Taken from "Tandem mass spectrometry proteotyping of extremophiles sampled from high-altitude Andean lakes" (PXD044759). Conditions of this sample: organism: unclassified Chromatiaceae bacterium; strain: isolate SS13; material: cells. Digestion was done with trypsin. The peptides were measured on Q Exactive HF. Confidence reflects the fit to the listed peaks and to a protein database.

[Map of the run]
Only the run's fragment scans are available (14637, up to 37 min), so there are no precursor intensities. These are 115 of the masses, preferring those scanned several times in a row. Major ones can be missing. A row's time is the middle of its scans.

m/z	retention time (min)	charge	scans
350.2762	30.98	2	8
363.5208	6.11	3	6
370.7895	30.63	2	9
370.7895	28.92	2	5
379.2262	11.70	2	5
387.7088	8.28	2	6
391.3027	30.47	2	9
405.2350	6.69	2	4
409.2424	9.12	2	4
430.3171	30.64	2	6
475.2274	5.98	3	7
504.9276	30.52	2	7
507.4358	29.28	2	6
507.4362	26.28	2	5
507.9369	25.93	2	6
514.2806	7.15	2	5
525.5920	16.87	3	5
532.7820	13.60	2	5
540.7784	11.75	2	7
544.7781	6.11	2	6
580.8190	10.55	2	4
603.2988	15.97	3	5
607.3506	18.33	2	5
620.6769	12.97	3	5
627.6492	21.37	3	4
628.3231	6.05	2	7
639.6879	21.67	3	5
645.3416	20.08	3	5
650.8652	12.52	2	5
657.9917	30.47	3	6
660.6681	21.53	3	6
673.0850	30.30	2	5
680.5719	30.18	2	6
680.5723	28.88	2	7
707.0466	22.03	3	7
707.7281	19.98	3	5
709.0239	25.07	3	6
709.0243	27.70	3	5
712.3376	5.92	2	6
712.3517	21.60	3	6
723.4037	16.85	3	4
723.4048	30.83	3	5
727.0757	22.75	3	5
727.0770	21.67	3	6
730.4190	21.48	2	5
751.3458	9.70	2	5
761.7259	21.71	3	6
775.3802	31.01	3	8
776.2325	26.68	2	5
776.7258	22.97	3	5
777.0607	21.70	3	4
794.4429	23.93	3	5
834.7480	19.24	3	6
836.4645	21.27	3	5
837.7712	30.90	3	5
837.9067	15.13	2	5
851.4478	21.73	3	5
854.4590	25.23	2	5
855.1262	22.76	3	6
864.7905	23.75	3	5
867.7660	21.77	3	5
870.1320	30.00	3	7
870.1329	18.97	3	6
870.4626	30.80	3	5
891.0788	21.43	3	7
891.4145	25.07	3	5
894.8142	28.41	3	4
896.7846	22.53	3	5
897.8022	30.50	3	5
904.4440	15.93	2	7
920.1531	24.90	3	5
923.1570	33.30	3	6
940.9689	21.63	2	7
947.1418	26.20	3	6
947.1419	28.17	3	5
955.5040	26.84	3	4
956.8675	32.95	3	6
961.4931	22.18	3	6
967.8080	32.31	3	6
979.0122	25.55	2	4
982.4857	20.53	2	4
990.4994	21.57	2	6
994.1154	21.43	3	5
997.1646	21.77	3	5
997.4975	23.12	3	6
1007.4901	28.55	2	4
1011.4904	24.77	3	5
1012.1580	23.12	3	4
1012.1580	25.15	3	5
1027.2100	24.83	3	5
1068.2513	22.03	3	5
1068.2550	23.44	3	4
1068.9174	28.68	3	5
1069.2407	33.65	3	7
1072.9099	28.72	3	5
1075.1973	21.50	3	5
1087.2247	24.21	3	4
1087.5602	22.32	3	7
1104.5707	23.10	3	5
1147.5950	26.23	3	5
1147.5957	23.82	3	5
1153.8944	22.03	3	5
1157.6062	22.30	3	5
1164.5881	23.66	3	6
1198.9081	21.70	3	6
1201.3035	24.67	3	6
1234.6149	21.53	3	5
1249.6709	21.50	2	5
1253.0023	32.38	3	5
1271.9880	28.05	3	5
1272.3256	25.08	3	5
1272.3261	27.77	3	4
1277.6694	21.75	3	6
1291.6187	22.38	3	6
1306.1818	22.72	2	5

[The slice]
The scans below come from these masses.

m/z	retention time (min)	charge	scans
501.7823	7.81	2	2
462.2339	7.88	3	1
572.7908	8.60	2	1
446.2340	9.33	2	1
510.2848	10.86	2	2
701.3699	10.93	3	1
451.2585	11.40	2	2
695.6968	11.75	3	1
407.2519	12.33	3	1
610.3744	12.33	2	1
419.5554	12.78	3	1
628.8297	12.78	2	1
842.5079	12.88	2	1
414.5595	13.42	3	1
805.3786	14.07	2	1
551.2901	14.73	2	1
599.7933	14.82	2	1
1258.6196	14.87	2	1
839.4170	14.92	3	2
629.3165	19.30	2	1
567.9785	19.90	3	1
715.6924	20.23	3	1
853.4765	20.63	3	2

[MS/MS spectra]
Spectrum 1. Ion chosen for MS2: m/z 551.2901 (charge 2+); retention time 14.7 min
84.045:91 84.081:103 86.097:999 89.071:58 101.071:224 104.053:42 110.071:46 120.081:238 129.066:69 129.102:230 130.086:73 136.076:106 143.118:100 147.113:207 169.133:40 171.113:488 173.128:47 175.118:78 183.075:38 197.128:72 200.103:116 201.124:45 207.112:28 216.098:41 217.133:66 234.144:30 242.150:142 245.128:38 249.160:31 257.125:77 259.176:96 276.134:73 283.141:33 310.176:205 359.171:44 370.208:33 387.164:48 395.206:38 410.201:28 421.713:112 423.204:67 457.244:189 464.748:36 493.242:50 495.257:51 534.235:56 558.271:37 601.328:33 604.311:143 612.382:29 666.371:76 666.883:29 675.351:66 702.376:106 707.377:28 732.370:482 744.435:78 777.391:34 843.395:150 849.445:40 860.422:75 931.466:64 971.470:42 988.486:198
Ranking:
1. LGAQGAFFYK 0.99
Explained peaks:
| m/z | ion |
|---|---|
| 84.045 | imm. Q-NH3 |
| 84.081 | imm. K-NH3 |
| 86.097 | imm. L/I |
| 101.071 | imm. Q |
| 120.081 | imm. F |
| 129.066 | int GA |
| 129.102 | y1-H2O |
| 130.086 | y1-NH3 |
| 136.076 | imm. Y |
| 143.118 | a2 |
| 147.113 | y1 |
| 171.113 | b2 |
| 200.103 | int AQ |
| 242.150 | b3 |
| 257.125 | int GAQ |
| 276.134 | int GAF |
| 310.176 | y2 |
| 370.208 | b4 |
| 410.201 | b5-NH3 |
| 423.204 | int GAFF |
| 457.244 | y3 |
| 604.311 | y4 |
| 675.351 | y5 |
| 732.370 | y6 |
| 843.395 | y7-NH3 |
| 860.422 | y7 |
| 931.466 | y8 |
| 971.470 | y9-NH3 |
| 988.486 | y9 |

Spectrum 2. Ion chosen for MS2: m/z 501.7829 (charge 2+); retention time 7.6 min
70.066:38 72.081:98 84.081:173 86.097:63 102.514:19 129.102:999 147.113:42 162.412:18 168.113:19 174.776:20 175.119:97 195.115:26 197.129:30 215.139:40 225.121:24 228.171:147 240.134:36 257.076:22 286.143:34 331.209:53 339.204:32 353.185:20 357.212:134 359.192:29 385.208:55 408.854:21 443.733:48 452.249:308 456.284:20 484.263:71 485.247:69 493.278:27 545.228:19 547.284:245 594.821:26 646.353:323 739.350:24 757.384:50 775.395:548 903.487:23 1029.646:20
Ranking:
1. VKEVSEVGR 0.99
Explained peaks:
| m/z | ion |
|---|---|
| 72.081 | imm. V |
| 84.081 | imm. K-NH3 |
| 175.119 | y1 |
| 228.171 | b2 |
| 286.143 | int EVG |
| 331.209 | y3 |
| 339.204 | b3-H2O |
| 357.212 | b3 |
| 443.733 | y8-NH3++ |
| 452.249 | y8++ |
| 456.284 | b4 |
| 547.284 | y5 |
| 646.353 | y6 |
| 757.384 | y7-H2O |
| 775.395 | y7 |
| 903.487 | y8 |

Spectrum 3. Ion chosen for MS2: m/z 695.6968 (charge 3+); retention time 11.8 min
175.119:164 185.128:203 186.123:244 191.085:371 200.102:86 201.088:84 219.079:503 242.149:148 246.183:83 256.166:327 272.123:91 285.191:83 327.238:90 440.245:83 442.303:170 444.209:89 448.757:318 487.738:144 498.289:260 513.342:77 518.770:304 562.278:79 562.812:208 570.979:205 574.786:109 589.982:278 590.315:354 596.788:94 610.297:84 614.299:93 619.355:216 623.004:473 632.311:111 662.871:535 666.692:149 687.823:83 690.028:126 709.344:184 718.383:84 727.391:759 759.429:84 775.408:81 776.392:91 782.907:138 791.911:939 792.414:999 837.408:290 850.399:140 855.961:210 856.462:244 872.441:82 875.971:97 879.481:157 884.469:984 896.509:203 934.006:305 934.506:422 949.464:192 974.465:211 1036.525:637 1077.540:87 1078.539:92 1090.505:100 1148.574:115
Ranking:
1. SMVGKEESIEVPSVGGRPAR 0.99
Explained peaks:
| m/z | ion |
|---|---|
| 175.119 | y1 |
| 186.123 | int GK |
| 191.085 | a2 |
| 219.079 | b2 |
| 285.191 | int VGK |
| 440.245 | y9-NH3++ |
| 444.209 | int GKEE |
| 448.757 | y9++ |
| 498.289 | y10++ |
| 562.812 | y11++ |
| 589.982 | y17+++ |
| 590.315 | y17+++ iso1 |
| 614.299 | b6-H2O |
| 619.355 | y12++ |
| 623.004 | y18+++ |
| 632.311 | b6 |
| 662.871 | y13++ |
| 690.028 | prec-NH3+++ |
| 718.383 | y14-H2O++ |
| 727.391 | y14++ |
| 782.907 | y15-H2O++ |
| 791.911 | y15++ |
| 792.414 | y15++ iso1 |
| 855.961 | y16++ |
| 856.462 | y16++ iso1 |
| 879.481 | y9-NH3 |
| 884.469 | y17++ |
| 896.509 | y9 |
| 934.006 | y18++ |
| 934.506 | y18++ iso1 |
| 1090.505 | b10 |

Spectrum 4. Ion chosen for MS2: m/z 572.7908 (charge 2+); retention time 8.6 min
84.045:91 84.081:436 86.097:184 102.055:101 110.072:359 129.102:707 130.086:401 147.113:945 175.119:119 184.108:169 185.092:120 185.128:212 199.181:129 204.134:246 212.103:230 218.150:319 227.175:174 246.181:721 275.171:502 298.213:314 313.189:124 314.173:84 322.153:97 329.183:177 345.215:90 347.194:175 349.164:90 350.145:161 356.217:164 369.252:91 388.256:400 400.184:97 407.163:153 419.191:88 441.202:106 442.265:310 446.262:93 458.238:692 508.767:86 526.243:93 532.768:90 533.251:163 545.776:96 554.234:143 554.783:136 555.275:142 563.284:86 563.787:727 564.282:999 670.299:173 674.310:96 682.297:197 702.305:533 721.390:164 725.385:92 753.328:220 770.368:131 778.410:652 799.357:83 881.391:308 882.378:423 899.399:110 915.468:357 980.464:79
Ranking:
1. QTHGFQAEVK 0.99
Explained peaks:
| m/z | ion |
|---|---|
| 84.045 | imm. E-H2O |
| 84.081 | imm. K-NH3 |
| 102.055 | imm. E |
| 110.072 | imm. H |
| 129.102 | y1-H2O |
| 130.086 | y1-NH3 |
| 147.113 | y1 |
| 212.103 | b2-H2O |
| 246.181 | y2 |
| 349.164 | b3-H2O |
| 350.145 | b3-NH3 |
| 407.163 | b4-NH3 |
| 441.202 | b8-H2O++ |
| 446.262 | y4 |
| 458.238 | y8++ |
| 508.767 | y9++ |
| 554.234 | b5-NH3 |
| 563.787 | prec-H2O++ |
| 564.282 | prec-NH3++ |
| 682.297 | b6-NH3 |
| 721.390 | y6 |
| 753.328 | b7-NH3 |
| 778.410 | y7 |
| 881.391 | b8-H2O |
| 882.378 | b8-NH3 |
| 899.399 | b8 |
| 915.468 | y8 |
| 980.464 | b9-H2O |

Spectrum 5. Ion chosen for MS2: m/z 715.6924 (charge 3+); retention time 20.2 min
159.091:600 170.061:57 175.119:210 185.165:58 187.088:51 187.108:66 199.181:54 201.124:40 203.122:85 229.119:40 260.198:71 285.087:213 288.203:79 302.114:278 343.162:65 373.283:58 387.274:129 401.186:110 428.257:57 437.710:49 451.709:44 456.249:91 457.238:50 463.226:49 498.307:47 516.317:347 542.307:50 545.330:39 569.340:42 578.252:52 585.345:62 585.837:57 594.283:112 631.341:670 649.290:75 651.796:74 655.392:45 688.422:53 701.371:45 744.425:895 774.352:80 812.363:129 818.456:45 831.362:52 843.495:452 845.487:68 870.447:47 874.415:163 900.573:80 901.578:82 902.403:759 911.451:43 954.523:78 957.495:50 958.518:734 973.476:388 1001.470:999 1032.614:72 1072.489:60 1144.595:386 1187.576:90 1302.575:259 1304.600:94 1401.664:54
Ranking:
1. MVEREEGAVWDVLDEVIR 0.99
Explained peaks:
| m/z | ion |
|---|---|
| 159.091 | imm. W |
| 175.119 | y1 |
| 201.124 | int VE-CO |
| 203.122 | a2 |
| 229.119 | int VE |
| 288.203 | y2 |
| 302.114 | int WD |
| 387.274 | y3 |
| 451.709 | b8++ |
| 498.307 | y4-H2O |
| 516.317 | y4 |
| 594.283 | b10++ |
| 631.341 | y5 |
| 651.796 | b11++ |
| 744.425 | y6 |
| 774.352 | b6 |
| 831.362 | b7 |
| 843.495 | y7 |
| 874.415 | a8 |
| 902.403 | b8 |
| 958.518 | y8 |
| 973.476 | a9 |
| 1001.470 | b9 |
| 1144.595 | y9 |
| 1302.575 | b11 |
| 1401.664 | b12 |

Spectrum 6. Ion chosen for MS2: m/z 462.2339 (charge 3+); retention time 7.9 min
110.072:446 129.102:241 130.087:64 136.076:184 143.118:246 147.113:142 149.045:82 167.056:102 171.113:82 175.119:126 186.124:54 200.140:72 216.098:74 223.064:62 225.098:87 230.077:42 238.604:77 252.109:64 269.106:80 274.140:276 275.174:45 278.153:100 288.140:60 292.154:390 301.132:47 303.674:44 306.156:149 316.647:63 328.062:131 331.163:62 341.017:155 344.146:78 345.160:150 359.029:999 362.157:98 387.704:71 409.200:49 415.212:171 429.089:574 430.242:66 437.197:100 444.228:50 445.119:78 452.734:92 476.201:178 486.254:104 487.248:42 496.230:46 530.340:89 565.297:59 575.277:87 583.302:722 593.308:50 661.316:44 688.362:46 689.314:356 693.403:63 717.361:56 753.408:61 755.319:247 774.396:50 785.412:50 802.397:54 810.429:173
Ranking:
1. SHHNVGGLPAHMK 0.99
Explained peaks:
| m/z | ion |
|---|---|
| 110.072 | imm. H |
| 129.102 | y1-H2O |
| 130.087 | y1-NH3 |
| 143.118 | int GL-CO |
| 147.113 | y1 |
| 171.113 | int GL |
| 225.098 | b2 |
| 238.604 | b4++ |
| 252.109 | int HN |
| 269.106 | int HM |
| 278.153 | y2 |
| 288.140 | b5++ |
| 292.154 | y5++ |
| 306.156 | int PAH |
| 316.647 | b6++ |
| 344.146 | b3-H2O |
| 345.160 | b7++ |
| 362.157 | b3 |
| 415.212 | y3 |
| 437.197 | int PAHM |
| 476.201 | b4 |
| 486.254 | y4 |
| 583.302 | y5 |
| 661.316 | a7 |
| 689.314 | b7 |
| 753.408 | y7 |
| 774.396 | a8 |
| 802.397 | b8 |
| 810.429 | y8 |

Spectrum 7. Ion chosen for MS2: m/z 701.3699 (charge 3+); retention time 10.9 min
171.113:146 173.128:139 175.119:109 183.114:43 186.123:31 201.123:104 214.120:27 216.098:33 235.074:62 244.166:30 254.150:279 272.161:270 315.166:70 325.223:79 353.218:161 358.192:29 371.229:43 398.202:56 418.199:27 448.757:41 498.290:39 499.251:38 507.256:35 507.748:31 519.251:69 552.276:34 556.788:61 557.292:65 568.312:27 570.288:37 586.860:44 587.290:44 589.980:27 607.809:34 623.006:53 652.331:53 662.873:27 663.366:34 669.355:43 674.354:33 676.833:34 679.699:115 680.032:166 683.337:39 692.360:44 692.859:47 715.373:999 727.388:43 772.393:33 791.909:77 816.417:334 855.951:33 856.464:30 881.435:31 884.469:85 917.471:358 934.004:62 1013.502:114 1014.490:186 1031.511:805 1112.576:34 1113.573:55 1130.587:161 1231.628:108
Ranking:
1. SM[+15.9949]VGKEESIEVPSVGGRPAR via the M+1 peak 0.90
Explained peaks:
| m/z | ion |
|---|---|
| 175.119 | y1 |
| 235.074 | b2 |
| 448.757 | y9++ |
| 498.290 | y10++ |
| 519.251 | b5 |
| 589.980 | y17+++ |
| 623.006 | y18+++ |
| 662.873 | y13++ |
| 727.388 | y14++ |
| 791.909 | y15++ |
| 855.951 | y16++ |
| 884.469 | y17++ |
| 934.004 | y18++ |

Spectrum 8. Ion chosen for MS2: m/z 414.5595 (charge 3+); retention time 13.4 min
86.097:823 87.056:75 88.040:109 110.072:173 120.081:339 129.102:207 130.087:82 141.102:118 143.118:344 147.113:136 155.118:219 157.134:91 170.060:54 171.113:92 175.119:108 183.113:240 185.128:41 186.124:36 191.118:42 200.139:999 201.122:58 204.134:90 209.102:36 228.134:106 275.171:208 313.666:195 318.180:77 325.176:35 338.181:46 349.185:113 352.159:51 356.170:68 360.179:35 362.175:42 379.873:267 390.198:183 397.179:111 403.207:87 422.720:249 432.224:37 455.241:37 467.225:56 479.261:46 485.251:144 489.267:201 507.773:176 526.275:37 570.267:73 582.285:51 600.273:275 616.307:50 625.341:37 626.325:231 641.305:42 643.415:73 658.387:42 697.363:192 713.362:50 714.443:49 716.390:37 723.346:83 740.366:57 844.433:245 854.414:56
Ranking:
1. NIGIFAHVDAGK 0.99
Explained peaks:
| m/z | ion |
|---|---|
| 86.097 | imm. L/I |
| 87.056 | a1 |
| 88.040 | imm. D |
| 110.072 | imm. H |
| 120.081 | imm. F |
| 129.102 | y1-H2O |
| 130.087 | y1-NH3 |
| 143.118 | int IG-CO |
| 147.113 | y1 |
| 171.113 | int IG |
| 186.124 | y2-H2O |
| 200.139 | a2 |
| 204.134 | y2 |
| 209.102 | int AH |
| 228.134 | b2 |
| 275.171 | y3 |
| 313.666 | y6++ |
| 318.180 | int GIF |
| 349.185 | y7++ |
| 352.159 | int HVD |
| 356.170 | int FAH |
| 390.198 | y4 |
| 422.720 | y8++ |
| 455.241 | int FAHV |
| 479.261 | y9++ |
| 489.267 | y5 |
| 507.773 | y10++ |
| 626.325 | y6 |
| 697.363 | y7 |
| 844.433 | y8 |

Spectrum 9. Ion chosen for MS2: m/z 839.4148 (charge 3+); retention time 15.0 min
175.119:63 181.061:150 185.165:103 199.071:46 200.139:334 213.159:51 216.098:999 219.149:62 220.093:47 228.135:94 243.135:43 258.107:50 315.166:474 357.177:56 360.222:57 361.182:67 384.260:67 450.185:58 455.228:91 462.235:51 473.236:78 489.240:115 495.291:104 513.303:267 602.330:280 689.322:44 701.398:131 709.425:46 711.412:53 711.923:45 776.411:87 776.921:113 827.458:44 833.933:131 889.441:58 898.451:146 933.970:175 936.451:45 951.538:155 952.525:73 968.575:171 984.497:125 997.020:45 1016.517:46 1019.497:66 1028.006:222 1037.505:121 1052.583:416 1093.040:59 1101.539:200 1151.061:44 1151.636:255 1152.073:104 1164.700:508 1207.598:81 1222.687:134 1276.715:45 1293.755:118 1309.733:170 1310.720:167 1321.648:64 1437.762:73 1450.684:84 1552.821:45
Ranking:
1. SQVFSTAEDNQSAVTIHVLQGER 0.99
Explained peaks:
| m/z | ion |
|---|---|
| 175.119 | y1 |
| 185.165 | int VL-CO |
| 199.071 | b2-NH3 |
| 200.139 | int QV-CO |
| 213.159 | int VL |
| 216.098 | b2 |
| 228.135 | int QV |
| 315.166 | b3 |
| 361.182 | y3 |
| 462.235 | b4 |
| 489.240 | y4 |
| 602.330 | y5 |
| 701.398 | y6 |
| 776.411 | y14++ |
| 833.933 | y15++ |
| 889.441 | y16-H2O++ |
| 898.451 | y16++ |
| 933.970 | y17++ |
| 951.538 | y8 |
| 984.497 | y18++ |
| 1019.497 | y19-NH3++ |
| 1028.006 | y19++ |
| 1052.583 | y9 |
| 1093.040 | y20-NH3++ |
| 1101.539 | y20++ |
| 1151.061 | y21++ |
| 1151.636 | y10 |
| 1222.687 | y11 |
| 1309.733 | y12 |
| 1437.762 | y13 |

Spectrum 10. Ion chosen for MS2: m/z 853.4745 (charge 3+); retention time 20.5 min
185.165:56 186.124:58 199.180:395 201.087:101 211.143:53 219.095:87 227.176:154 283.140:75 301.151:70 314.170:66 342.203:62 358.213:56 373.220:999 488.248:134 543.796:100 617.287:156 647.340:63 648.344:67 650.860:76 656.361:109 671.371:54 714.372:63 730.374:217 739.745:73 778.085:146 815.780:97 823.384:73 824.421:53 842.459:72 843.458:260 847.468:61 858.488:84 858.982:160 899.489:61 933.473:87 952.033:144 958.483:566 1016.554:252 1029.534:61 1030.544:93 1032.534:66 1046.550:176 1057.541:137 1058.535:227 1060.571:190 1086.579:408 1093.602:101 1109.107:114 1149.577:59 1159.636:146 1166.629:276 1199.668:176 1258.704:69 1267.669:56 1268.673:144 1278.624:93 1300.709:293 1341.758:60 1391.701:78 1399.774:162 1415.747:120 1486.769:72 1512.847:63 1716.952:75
Ranking: no peptide assigned

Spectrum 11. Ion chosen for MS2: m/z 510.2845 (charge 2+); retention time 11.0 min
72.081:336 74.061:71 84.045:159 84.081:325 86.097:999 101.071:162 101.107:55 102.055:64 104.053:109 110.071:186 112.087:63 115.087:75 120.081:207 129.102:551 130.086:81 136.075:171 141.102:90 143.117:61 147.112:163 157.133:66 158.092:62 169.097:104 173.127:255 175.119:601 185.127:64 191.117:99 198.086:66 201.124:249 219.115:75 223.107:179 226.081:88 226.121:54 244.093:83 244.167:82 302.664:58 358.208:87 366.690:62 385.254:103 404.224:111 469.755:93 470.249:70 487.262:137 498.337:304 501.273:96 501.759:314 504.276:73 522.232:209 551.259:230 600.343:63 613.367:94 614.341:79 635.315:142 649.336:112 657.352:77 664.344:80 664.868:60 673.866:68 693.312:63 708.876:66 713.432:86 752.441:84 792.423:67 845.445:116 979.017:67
Ranking:
1. SYRDLPLR 0.40
2. SYRDLPIR 0.40
The I/L forms fit the peaks equally well.
Explained peaks under the best match:
| m/z | ion |
|---|---|
| 86.097 | imm. L/I |
| 112.087 | imm. R-NH3 |
| 136.075 | imm. Y |
| 158.092 | y1-NH3 |
| 175.119 | y1 |
| 223.107 | a2 |
| 366.690 | b6++ |
| 385.254 | y3 |
| 498.337 | y4 |
| 501.273 | prec-H2O++ |
| 522.232 | b4 |
| 613.367 | y5 |
| 635.315 | b5 |
| 752.441 | y6-NH3 |
| 845.445 | b7 |

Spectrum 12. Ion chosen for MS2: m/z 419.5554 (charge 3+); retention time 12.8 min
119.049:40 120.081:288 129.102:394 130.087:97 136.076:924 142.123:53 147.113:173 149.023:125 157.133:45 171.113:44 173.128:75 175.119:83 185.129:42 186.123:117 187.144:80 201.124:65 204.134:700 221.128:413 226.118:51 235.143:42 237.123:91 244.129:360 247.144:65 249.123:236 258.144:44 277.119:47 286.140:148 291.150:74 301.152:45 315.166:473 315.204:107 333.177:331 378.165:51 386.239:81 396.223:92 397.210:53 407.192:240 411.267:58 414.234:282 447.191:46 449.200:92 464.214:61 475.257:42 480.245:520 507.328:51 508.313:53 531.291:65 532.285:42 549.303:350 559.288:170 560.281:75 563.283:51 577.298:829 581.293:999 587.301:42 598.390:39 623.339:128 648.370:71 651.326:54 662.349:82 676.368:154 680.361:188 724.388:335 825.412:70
Ranking:
1. KDGLYVTFEGK 0.99
Explained peaks:
| m/z | ion |
|---|---|
| 120.081 | imm. F |
| 129.102 | y1-H2O |
| 130.087 | y1-NH3 |
| 136.076 | imm. Y |
| 147.113 | y1 |
| 171.113 | int GL |
| 173.128 | int VT-CO |
| 186.123 | y2-H2O |
| 201.124 | int VT |
| 204.134 | y2 |
| 221.128 | int TF-CO |
| 226.118 | b2-H2O |
| 244.129 | b2 |
| 249.123 | int TF |
| 277.119 | int FE |
| 286.140 | int DGL |
| 291.150 | y5++ |
| 301.152 | b3 |
| 315.166 | y3-H2O |
| 333.177 | y3 |
| 378.165 | int TFE |
| 386.239 | a4 |
| 396.223 | b4-H2O |
| 397.210 | b4-NH3 |
| 414.234 | b4 |
| 449.200 | int DGLY |
| 480.245 | y4 |
| 549.303 | a5 |
| 559.288 | b5-H2O |
| 563.283 | y5-H2O |
| 577.298 | b5 |
| 581.293 | y5 |
| 648.370 | a6 |
| 662.349 | y6-H2O |
| 676.368 | b6 |
| 680.361 | y6 |
| 825.412 | y7-H2O |

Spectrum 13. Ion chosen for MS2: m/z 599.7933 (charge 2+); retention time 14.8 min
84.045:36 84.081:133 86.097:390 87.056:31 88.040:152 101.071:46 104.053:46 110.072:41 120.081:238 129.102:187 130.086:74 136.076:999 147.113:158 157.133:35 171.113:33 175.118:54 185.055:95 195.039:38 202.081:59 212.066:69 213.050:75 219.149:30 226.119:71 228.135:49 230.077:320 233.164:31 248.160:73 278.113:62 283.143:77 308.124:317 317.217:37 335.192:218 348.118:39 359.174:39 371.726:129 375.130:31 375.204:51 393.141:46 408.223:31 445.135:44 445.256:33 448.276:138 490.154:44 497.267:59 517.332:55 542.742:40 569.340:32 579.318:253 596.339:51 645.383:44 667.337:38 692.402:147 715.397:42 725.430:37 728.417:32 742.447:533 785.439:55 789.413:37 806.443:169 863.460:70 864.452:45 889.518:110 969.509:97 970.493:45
Ranking:
1. DNYNIMLSTK 0.99
Explained peaks:
| m/z | ion |
|---|---|
| 84.081 | imm. K-NH3 |
| 86.097 | imm. L/I |
| 87.056 | imm. N |
| 88.040 | a1 |
| 104.053 | imm. M |
| 129.102 | y1-H2O |
| 130.086 | y1-NH3 |
| 136.076 | imm. Y |
| 147.113 | y1 |
| 202.081 | a2 |
| 212.066 | b2-H2O |
| 213.050 | b2-NH3 |
| 228.135 | int NI |
| 230.077 | b2 |
| 248.160 | y2 |
| 278.113 | int NY |
| 335.192 | y3 |
| 359.174 | int NIM |
| 375.130 | b3-H2O |
| 393.141 | b3 |
| 448.276 | y4 |
| 490.154 | b4-NH3 |
| 579.318 | y5 |
| 692.402 | y6 |
| 789.413 | y7-NH3 |
| 806.443 | y7 |
| 969.509 | y8 |

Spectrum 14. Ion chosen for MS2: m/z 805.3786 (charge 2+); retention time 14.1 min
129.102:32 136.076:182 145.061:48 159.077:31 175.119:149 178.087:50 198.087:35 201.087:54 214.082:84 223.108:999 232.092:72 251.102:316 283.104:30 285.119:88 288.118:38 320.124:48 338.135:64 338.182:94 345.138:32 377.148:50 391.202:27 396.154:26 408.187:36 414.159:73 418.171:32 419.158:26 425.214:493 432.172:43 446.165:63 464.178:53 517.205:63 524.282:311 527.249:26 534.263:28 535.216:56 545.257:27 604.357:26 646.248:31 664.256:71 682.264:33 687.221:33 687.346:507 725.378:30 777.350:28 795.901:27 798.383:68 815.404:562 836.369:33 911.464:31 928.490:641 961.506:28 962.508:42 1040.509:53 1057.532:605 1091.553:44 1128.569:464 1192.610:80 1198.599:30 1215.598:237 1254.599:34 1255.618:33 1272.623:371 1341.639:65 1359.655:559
Ranking:
1. SYSGSAELQYVSYR 0.99
Explained peaks:
| m/z | ion |
|---|---|
| 136.076 | imm. Y |
| 145.061 | int SG |
| 159.077 | int SA |
| 175.119 | y1 |
| 201.087 | int AE |
| 214.082 | int SGS-H2O |
| 223.108 | a2 |
| 232.092 | int SGS |
| 251.102 | b2 |
| 288.118 | int SAE |
| 320.124 | b3-H2O |
| 338.135 | b3 |
| 338.182 | y2 |
| 345.138 | int GSAE |
| 377.148 | b4-H2O |
| 408.187 | y3-NH3 |
| 425.214 | y3 |
| 464.178 | b5-H2O |
| 524.282 | y4 |
| 535.216 | b6-H2O |
| 664.256 | b7-H2O |
| 682.264 | b7 |
| 687.346 | y5 |
| 798.383 | y6-NH3 |
| 815.404 | y6 |
| 911.464 | y7-NH3 |
| 928.490 | y7 |
| 1040.509 | y8-NH3 |
| 1057.532 | y8 |
| 1128.569 | y9 |
| 1215.598 | y10 |
| 1272.623 | y11 |
| 1341.639 | y12-H2O |
| 1359.655 | y12 |

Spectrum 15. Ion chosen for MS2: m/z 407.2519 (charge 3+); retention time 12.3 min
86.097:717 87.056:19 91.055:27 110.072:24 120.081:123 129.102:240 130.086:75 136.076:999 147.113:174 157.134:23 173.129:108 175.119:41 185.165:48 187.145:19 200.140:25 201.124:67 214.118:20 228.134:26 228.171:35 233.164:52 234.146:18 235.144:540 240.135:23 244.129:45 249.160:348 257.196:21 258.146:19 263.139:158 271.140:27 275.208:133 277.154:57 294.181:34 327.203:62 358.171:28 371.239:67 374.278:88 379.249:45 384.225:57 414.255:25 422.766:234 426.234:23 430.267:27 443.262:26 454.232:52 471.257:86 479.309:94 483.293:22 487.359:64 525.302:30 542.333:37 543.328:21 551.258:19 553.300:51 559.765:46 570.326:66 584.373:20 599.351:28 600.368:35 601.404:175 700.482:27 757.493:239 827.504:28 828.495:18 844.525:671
Ranking:
1. VYISGVNLVKK 0.99
Explained peaks:
| m/z | ion |
|---|---|
| 86.097 | imm. L/I |
| 87.056 | imm. N |
| 129.102 | y1-H2O |
| 130.086 | y1-NH3 |
| 136.076 | imm. Y |
| 147.113 | y1 |
| 173.129 | int IS-CO |
| 200.140 | int NL-CO |
| 201.124 | int IS |
| 214.118 | int VN |
| 228.134 | int NL |
| 228.171 | int VK |
| 235.144 | a2 |
| 240.135 | int ISG-H2O |
| 244.129 | int SGV |
| 249.160 | int YI-CO |
| 257.196 | y2-H2O |
| 258.146 | int ISG |
| 263.139 | b2 |
| 271.140 | int GVN |
| 275.208 | y2 |
| 277.154 | int YI |
| 327.203 | int VNL |
| 358.171 | int SGVN |
| 374.278 | y3 |
| 379.249 | y7++ |
| 384.225 | int GVNL |
| 414.255 | y8-NH3++ |
| 422.766 | y8++ |
| 479.309 | y9++ |
| 487.359 | y4 |
| 584.373 | y5-NH3 |
| 601.404 | y5 |
| 757.493 | y7 |
| 827.504 | y8-NH3 |
| 844.525 | y8 |

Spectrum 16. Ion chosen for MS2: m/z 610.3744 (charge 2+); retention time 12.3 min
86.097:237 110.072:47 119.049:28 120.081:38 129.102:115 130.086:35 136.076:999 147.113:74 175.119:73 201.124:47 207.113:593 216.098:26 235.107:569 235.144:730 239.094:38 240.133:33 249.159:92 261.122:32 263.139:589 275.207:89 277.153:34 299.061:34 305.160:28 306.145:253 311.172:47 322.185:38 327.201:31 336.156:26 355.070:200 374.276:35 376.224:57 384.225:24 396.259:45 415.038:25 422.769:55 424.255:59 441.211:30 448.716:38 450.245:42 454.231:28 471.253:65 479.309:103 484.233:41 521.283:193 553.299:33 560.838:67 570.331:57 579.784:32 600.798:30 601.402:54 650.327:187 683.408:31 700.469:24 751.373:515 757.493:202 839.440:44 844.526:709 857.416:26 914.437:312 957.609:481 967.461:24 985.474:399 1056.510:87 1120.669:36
Same neutral mass as scan 15, at another charge and at about the same time. The peaks in common include that scan's y1, y2, y3, y5, y7, y8, y8++ and y9++.
Ranking:
1. VYISGVNLVKK 0.99
Explained peaks:
| m/z | ion |
|---|---|
| 86.097 | imm. L/I |
| 129.102 | y1-H2O |
| 130.086 | y1-NH3 |
| 136.076 | imm. Y |
| 147.113 | y1 |
| 201.124 | int IS |
| 235.144 | a2 |
| 249.159 | int YI-CO |
| 263.139 | b2 |
| 275.207 | y2 |
| 277.153 | int YI |
| 327.201 | int VNL |
| 374.276 | y3 |
| 376.224 | b3 |
| 384.225 | int GVNL |
| 422.769 | y8++ |
| 479.309 | y9++ |
| 560.838 | y10++ |
| 601.402 | y5 |
| 700.469 | y6 |
| 757.493 | y7 |
| 844.526 | y8 |
| 957.609 | y9 |
| 1120.669 | y10 |

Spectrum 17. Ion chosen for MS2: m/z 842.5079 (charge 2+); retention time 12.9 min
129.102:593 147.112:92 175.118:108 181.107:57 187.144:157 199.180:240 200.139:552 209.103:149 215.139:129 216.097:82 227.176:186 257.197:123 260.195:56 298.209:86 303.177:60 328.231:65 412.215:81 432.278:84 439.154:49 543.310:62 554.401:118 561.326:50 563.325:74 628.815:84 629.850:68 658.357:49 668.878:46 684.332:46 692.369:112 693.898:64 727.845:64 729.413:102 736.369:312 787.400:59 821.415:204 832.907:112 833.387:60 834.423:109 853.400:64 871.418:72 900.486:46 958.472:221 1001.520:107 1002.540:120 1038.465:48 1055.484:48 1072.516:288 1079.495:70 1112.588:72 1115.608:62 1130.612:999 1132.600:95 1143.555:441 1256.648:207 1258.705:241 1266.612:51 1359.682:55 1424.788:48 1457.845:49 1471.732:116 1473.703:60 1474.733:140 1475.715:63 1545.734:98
Ranking:
1. LIAKKPEMVLETAIK 0.99
Explained peaks:
| m/z | ion |
|---|---|
| 129.102 | y1-H2O |
| 147.112 | y1 |
| 199.180 | a2 |
| 227.176 | b2 |
| 260.195 | y2 |
| 298.209 | b3 |
| 328.231 | int AKK |
| 432.278 | y4 |
| 543.310 | y5-H2O |
| 554.401 | b5 |
| 561.326 | y5 |
| 629.850 | y11++ |
| 668.878 | b12-NH3++ |
| 693.898 | y12++ |
| 729.413 | y13++ |
| 1112.588 | y10-H2O |
| 1130.612 | y10 |
| 1258.705 | y11 |
| 1424.788 | b13 |
| 1457.845 | y13 |

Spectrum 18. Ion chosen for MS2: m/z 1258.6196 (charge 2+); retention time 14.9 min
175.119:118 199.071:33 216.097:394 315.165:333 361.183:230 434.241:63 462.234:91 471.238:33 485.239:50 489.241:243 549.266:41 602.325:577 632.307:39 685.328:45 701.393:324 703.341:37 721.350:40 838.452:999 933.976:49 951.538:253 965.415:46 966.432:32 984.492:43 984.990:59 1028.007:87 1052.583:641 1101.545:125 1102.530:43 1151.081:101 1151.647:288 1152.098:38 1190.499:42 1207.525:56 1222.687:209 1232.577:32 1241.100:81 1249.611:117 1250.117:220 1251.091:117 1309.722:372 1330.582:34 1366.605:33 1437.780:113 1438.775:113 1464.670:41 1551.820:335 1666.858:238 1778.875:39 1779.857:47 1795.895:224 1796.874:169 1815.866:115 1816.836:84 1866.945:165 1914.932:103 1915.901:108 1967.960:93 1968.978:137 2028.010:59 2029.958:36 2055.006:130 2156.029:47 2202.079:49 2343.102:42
The same neutral mass as scan 9, in a different charge state and at about the same time. Recurring here: that scan's y11, y12, y13, y17++, y18++, y19++, y20++ and y21++.
Ranking:
1. SQVFSTAEDNQSAVTIHVLQGER 0.99
Explained peaks:
| m/z | ion |
|---|---|
| 175.119 | y1 |
| 199.071 | b2-NH3 |
| 216.097 | b2 |
| 315.165 | b3 |
| 361.183 | y3 |
| 434.241 | a4 |
| 462.234 | b4 |
| 489.241 | y4 |
| 549.266 | b5 |
| 602.325 | y5 |
| 632.307 | b6-H2O |
| 701.393 | y6 |
| 703.341 | b7-H2O |
| 721.350 | b7 |
| 838.452 | y7 |
| 933.976 | y17++ |
| 951.538 | y8 |
| 965.415 | b9 |
| 984.492 | y18++ |
| 984.990 | y18++ iso1 |
| 1028.007 | y19++ |
| 1052.583 | y9 |
| 1101.545 | y20++ |
| 1151.081 | y21++ |
| 1151.647 | y10 |
| 1190.499 | b11-NH3 |
| 1207.525 | b11 |
| 1222.687 | y11 |
| 1249.611 | prec-H2O++ |
| 1250.117 | prec-NH3++ |
| 1309.722 | y12 |
| 1437.780 | y13 |
| 1438.775 | y13 iso1 |
| 1464.670 | b14 |
| 1551.820 | y14 |
| 1666.858 | y15 |
| 1778.875 | y16-NH3 |
| 1795.895 | y16 |
| 1815.866 | b17 |
| 1866.945 | y17 |
| 1914.932 | b18 |
| 1967.960 | y18 |
| 1968.978 | y18 iso1 |
| 2028.010 | b19 |
| 2055.006 | y19 |
| 2202.079 | y20 |

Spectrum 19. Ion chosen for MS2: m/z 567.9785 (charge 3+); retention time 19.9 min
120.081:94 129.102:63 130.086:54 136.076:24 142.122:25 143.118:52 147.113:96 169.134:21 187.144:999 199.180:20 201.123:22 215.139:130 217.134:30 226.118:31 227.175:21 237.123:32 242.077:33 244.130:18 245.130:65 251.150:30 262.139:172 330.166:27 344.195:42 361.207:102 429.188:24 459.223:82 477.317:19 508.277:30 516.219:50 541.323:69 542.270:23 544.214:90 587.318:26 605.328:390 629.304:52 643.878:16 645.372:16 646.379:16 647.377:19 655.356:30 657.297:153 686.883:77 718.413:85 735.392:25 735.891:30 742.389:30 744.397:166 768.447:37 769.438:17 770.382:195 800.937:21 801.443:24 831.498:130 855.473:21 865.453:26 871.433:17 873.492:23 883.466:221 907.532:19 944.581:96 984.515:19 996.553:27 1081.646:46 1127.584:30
Ranking:
1. TLDSGFHILIPFVDK 0.99
Explained peaks:
| m/z | ion |
|---|---|
| 120.081 | imm. F |
| 129.102 | y1-H2O |
| 130.086 | y1-NH3 |
| 147.113 | y1 |
| 187.144 | a2 |
| 199.180 | int IL-CO |
| 215.139 | b2 |
| 217.134 | int PF-CO |
| 227.175 | int IL |
| 244.130 | y2-H2O |
| 245.130 | int PF |
| 251.150 | int HI |
| 262.139 | y2 |
| 330.166 | b3 |
| 344.195 | int PFV |
| 361.207 | y3 |
| 429.188 | int SGFH |
| 459.223 | int PFVD |
| 477.317 | int HILI |
| 508.277 | y4 |
| 541.323 | y9++ |
| 587.318 | y5-H2O |
| 605.328 | y5 |
| 686.883 | y12++ |
| 718.413 | y6 |
| 735.392 | y13-H2O++ |
| 735.891 | y13-NH3++ |
| 744.397 | y13++ |
| 800.937 | y14++ |
| 801.443 | y14++ iso1 |
| 831.498 | y7 |
| 871.433 | b8 |
| 944.581 | y8 |
| 984.515 | b9 |
| 1081.646 | y9 |

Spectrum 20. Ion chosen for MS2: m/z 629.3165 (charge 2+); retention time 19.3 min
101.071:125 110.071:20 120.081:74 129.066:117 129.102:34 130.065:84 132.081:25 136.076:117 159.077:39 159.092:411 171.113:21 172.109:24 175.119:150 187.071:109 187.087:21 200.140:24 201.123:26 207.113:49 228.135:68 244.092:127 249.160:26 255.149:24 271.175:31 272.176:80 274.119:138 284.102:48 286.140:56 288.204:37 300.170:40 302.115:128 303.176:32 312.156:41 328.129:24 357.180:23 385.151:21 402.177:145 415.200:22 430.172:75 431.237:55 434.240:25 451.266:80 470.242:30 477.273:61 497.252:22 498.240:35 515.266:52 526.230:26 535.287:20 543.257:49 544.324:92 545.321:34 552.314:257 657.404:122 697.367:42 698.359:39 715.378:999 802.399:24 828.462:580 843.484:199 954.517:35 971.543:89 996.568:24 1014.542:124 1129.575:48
Ranking:
1. GADWLYTYLR 0.50
2. GADWIYTYLR 0.50
The I/L forms fit the peaks equally well.
Explained peaks under the best match:
| m/z | ion |
|---|---|
| 101.071 | a2 |
| 129.066 | b2 |
| 136.076 | imm. Y |
| 159.077 | int AD-CO |
| 159.092 | imm. W |
| 175.119 | y1 |
| 187.071 | int AD |
| 244.092 | b3 |
| 271.175 | y2-NH3 |
| 272.176 | int WL-CO |
| 274.119 | int DW-CO |
| 288.204 | y2 |
| 300.170 | int WL |
| 302.115 | int DW |
| 402.177 | a4 |
| 415.200 | int DWL |
| 430.172 | b4 |
| 434.240 | y3-NH3 |
| 451.266 | y3 |
| 535.287 | y4-NH3 |
| 543.257 | b5 |
| 552.314 | y4 |
| 697.367 | y5-H2O |
| 715.378 | y5 |
| 828.462 | y6 |
| 1014.542 | y7 |
| 1129.575 | y8 |

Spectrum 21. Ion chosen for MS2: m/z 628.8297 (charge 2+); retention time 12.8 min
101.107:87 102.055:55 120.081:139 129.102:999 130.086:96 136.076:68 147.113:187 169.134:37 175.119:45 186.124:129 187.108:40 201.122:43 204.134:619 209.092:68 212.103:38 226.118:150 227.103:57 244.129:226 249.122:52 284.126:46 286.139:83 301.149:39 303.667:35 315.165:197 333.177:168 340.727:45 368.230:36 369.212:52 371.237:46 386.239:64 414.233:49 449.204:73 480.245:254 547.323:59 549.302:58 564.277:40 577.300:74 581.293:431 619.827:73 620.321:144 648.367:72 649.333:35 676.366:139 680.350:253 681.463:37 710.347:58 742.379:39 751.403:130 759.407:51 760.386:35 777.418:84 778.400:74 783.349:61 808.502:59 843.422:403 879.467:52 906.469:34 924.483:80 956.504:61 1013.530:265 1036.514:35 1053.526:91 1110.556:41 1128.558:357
The same neutral mass as scan 12, in a different charge state and at about the same time. The peaks in common include that scan's b4, b5, b6, y1, y2, y3, y4 and y5.
Ranking:
1. KDGLYVTFEGK 0.99
Explained peaks:
| m/z | ion |
|---|---|
| 101.107 | a1 |
| 102.055 | imm. E |
| 120.081 | imm. F |
| 129.102 | y1-H2O |
| 130.086 | y1-NH3 |
| 136.076 | imm. Y |
| 147.113 | y1 |
| 186.124 | y2-H2O |
| 187.108 | y2-NH3 |
| 201.122 | int VT |
| 204.134 | y2 |
| 226.118 | b2-H2O |
| 227.103 | b2-NH3 |
| 244.129 | b2 |
| 249.122 | int TF |
| 284.126 | b3-NH3 |
| 286.139 | int DGL |
| 301.149 | b3 |
| 315.165 | y3-H2O |
| 333.177 | y3 |
| 386.239 | a4 |
| 414.233 | b4 |
| 449.204 | int DGLY |
| 480.245 | y4 |
| 549.302 | a5 |
| 577.300 | b5 |
| 581.293 | y5 |
| 619.827 | prec-H2O++ |
| 620.321 | prec-NH3++ |
| 648.367 | a6 |
| 676.366 | b6 |
| 759.407 | b7-H2O |
| 760.386 | b7-NH3 |
| 777.418 | b7 |
| 843.422 | y7 |
| 906.469 | b8-H2O |
| 924.483 | b8 |
| 956.504 | y8 |
| 1013.530 | y9 |
| 1053.526 | b9 |
| 1110.556 | b10 |
| 1128.558 | y10 |

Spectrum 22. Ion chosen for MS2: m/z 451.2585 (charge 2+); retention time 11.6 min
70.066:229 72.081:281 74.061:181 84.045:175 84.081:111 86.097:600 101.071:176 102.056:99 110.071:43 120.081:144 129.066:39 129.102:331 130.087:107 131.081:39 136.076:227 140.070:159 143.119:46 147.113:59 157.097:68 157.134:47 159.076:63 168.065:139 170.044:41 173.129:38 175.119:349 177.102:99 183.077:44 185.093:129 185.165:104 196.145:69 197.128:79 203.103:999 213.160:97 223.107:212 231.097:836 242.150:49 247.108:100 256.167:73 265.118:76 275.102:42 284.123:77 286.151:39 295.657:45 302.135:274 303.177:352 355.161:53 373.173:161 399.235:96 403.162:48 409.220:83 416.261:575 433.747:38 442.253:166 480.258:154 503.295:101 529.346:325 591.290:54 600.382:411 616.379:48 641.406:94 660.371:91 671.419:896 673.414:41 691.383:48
Ranking:
1. TEAAILGAR 0.99
Explained peaks:
| m/z | ion |
|---|---|
| 74.061 | a1 |
| 84.045 | imm. E-H2O |
| 86.097 | imm. L/I |
| 101.071 | int GA-CO |
| 102.056 | imm. E |
| 129.066 | int GA |
| 175.119 | y1 |
| 203.103 | a2 |
| 231.097 | b2 |
| 242.150 | int LGA |
| 256.167 | int AAI |
| 284.123 | b3-H2O |
| 286.151 | y3-NH3 |
| 302.135 | b3 |
| 303.177 | y3 |
| 355.161 | b4-H2O |
| 373.173 | b4 |
| 399.235 | y4-NH3 |
| 416.261 | y4 |
| 442.253 | prec-H2O++ |
| 529.346 | y5 |
| 600.382 | y6 |
| 671.419 | y7 |

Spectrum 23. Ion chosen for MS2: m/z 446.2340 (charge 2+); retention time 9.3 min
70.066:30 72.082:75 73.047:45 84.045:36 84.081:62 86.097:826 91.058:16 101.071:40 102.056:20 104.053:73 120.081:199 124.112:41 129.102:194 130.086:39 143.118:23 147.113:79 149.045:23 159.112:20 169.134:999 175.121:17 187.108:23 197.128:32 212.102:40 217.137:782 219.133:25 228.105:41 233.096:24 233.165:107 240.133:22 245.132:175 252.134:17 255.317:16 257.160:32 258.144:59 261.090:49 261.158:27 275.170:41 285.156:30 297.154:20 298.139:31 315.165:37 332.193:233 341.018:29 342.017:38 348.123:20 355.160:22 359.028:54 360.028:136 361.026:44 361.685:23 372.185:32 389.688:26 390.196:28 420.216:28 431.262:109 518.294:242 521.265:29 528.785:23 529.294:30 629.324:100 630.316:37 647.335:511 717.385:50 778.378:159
Ranking:
1. LMESVGQK 0.99
Explained peaks:
| m/z | ion |
|---|---|
| 72.082 | imm. V |
| 84.045 | imm. E-H2O |
| 84.081 | imm. K-NH3 |
| 86.097 | imm. L/I |
| 101.071 | imm. Q |
| 102.056 | imm. E |
| 104.053 | imm. M |
| 129.102 | y1-H2O |
| 130.086 | y1-NH3 |
| 147.113 | y1 |
| 159.112 | int SV-CO |
| 187.108 | int SV |
| 217.137 | a2 |
| 233.096 | int ME-CO |
| 245.132 | b2 |
| 257.160 | y2-H2O |
| 258.144 | y2-NH3 |
| 261.090 | int ME |
| 275.170 | y2 |
| 285.156 | int VGQ |
| 315.165 | y3-NH3 |
| 332.193 | y3 |
| 348.123 | int MES |
| 372.185 | int SVGQ |
| 389.688 | y7++ |
| 431.262 | y4 |
| 518.294 | y5 |
| 629.324 | y6-H2O |
| 630.316 | y6-NH3 |
| 647.335 | y6 |
| 778.378 | y7 |

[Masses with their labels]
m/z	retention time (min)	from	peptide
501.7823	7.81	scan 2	VKEVSEVGR
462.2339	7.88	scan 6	SHHNVGGLPAHMK
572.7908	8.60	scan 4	QTHGFQAEVK
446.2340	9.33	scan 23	LMESVGQK
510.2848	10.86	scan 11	SYRDLPLR (only a guess)
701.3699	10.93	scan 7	SM[+15.9949]VGKEESIEVPSVGGRPAR via the M+1 peak
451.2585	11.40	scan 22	TEAAILGAR
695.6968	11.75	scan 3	SMVGKEESIEVPSVGGRPAR
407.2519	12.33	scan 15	VYISGVNLVKK
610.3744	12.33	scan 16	VYISGVNLVKK
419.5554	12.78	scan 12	KDGLYVTFEGK
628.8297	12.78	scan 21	KDGLYVTFEGK
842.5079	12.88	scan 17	LIAKKPEMVLETAIK
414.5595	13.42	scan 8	NIGIFAHVDAGK
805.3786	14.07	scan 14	SYSGSAELQYVSYR
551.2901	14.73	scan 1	LGAQGAFFYK
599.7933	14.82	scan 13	DNYNIMLSTK
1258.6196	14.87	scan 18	SQVFSTAEDNQSAVTIHVLQGER
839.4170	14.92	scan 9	SQVFSTAEDNQSAVTIHVLQGER
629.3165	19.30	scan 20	GADWLYTYLR (I or L uncertain)
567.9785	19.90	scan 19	TLDSGFHILIPFVDK
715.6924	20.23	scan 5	MVEREEGAVWDVLDEVIR
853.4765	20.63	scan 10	unassigned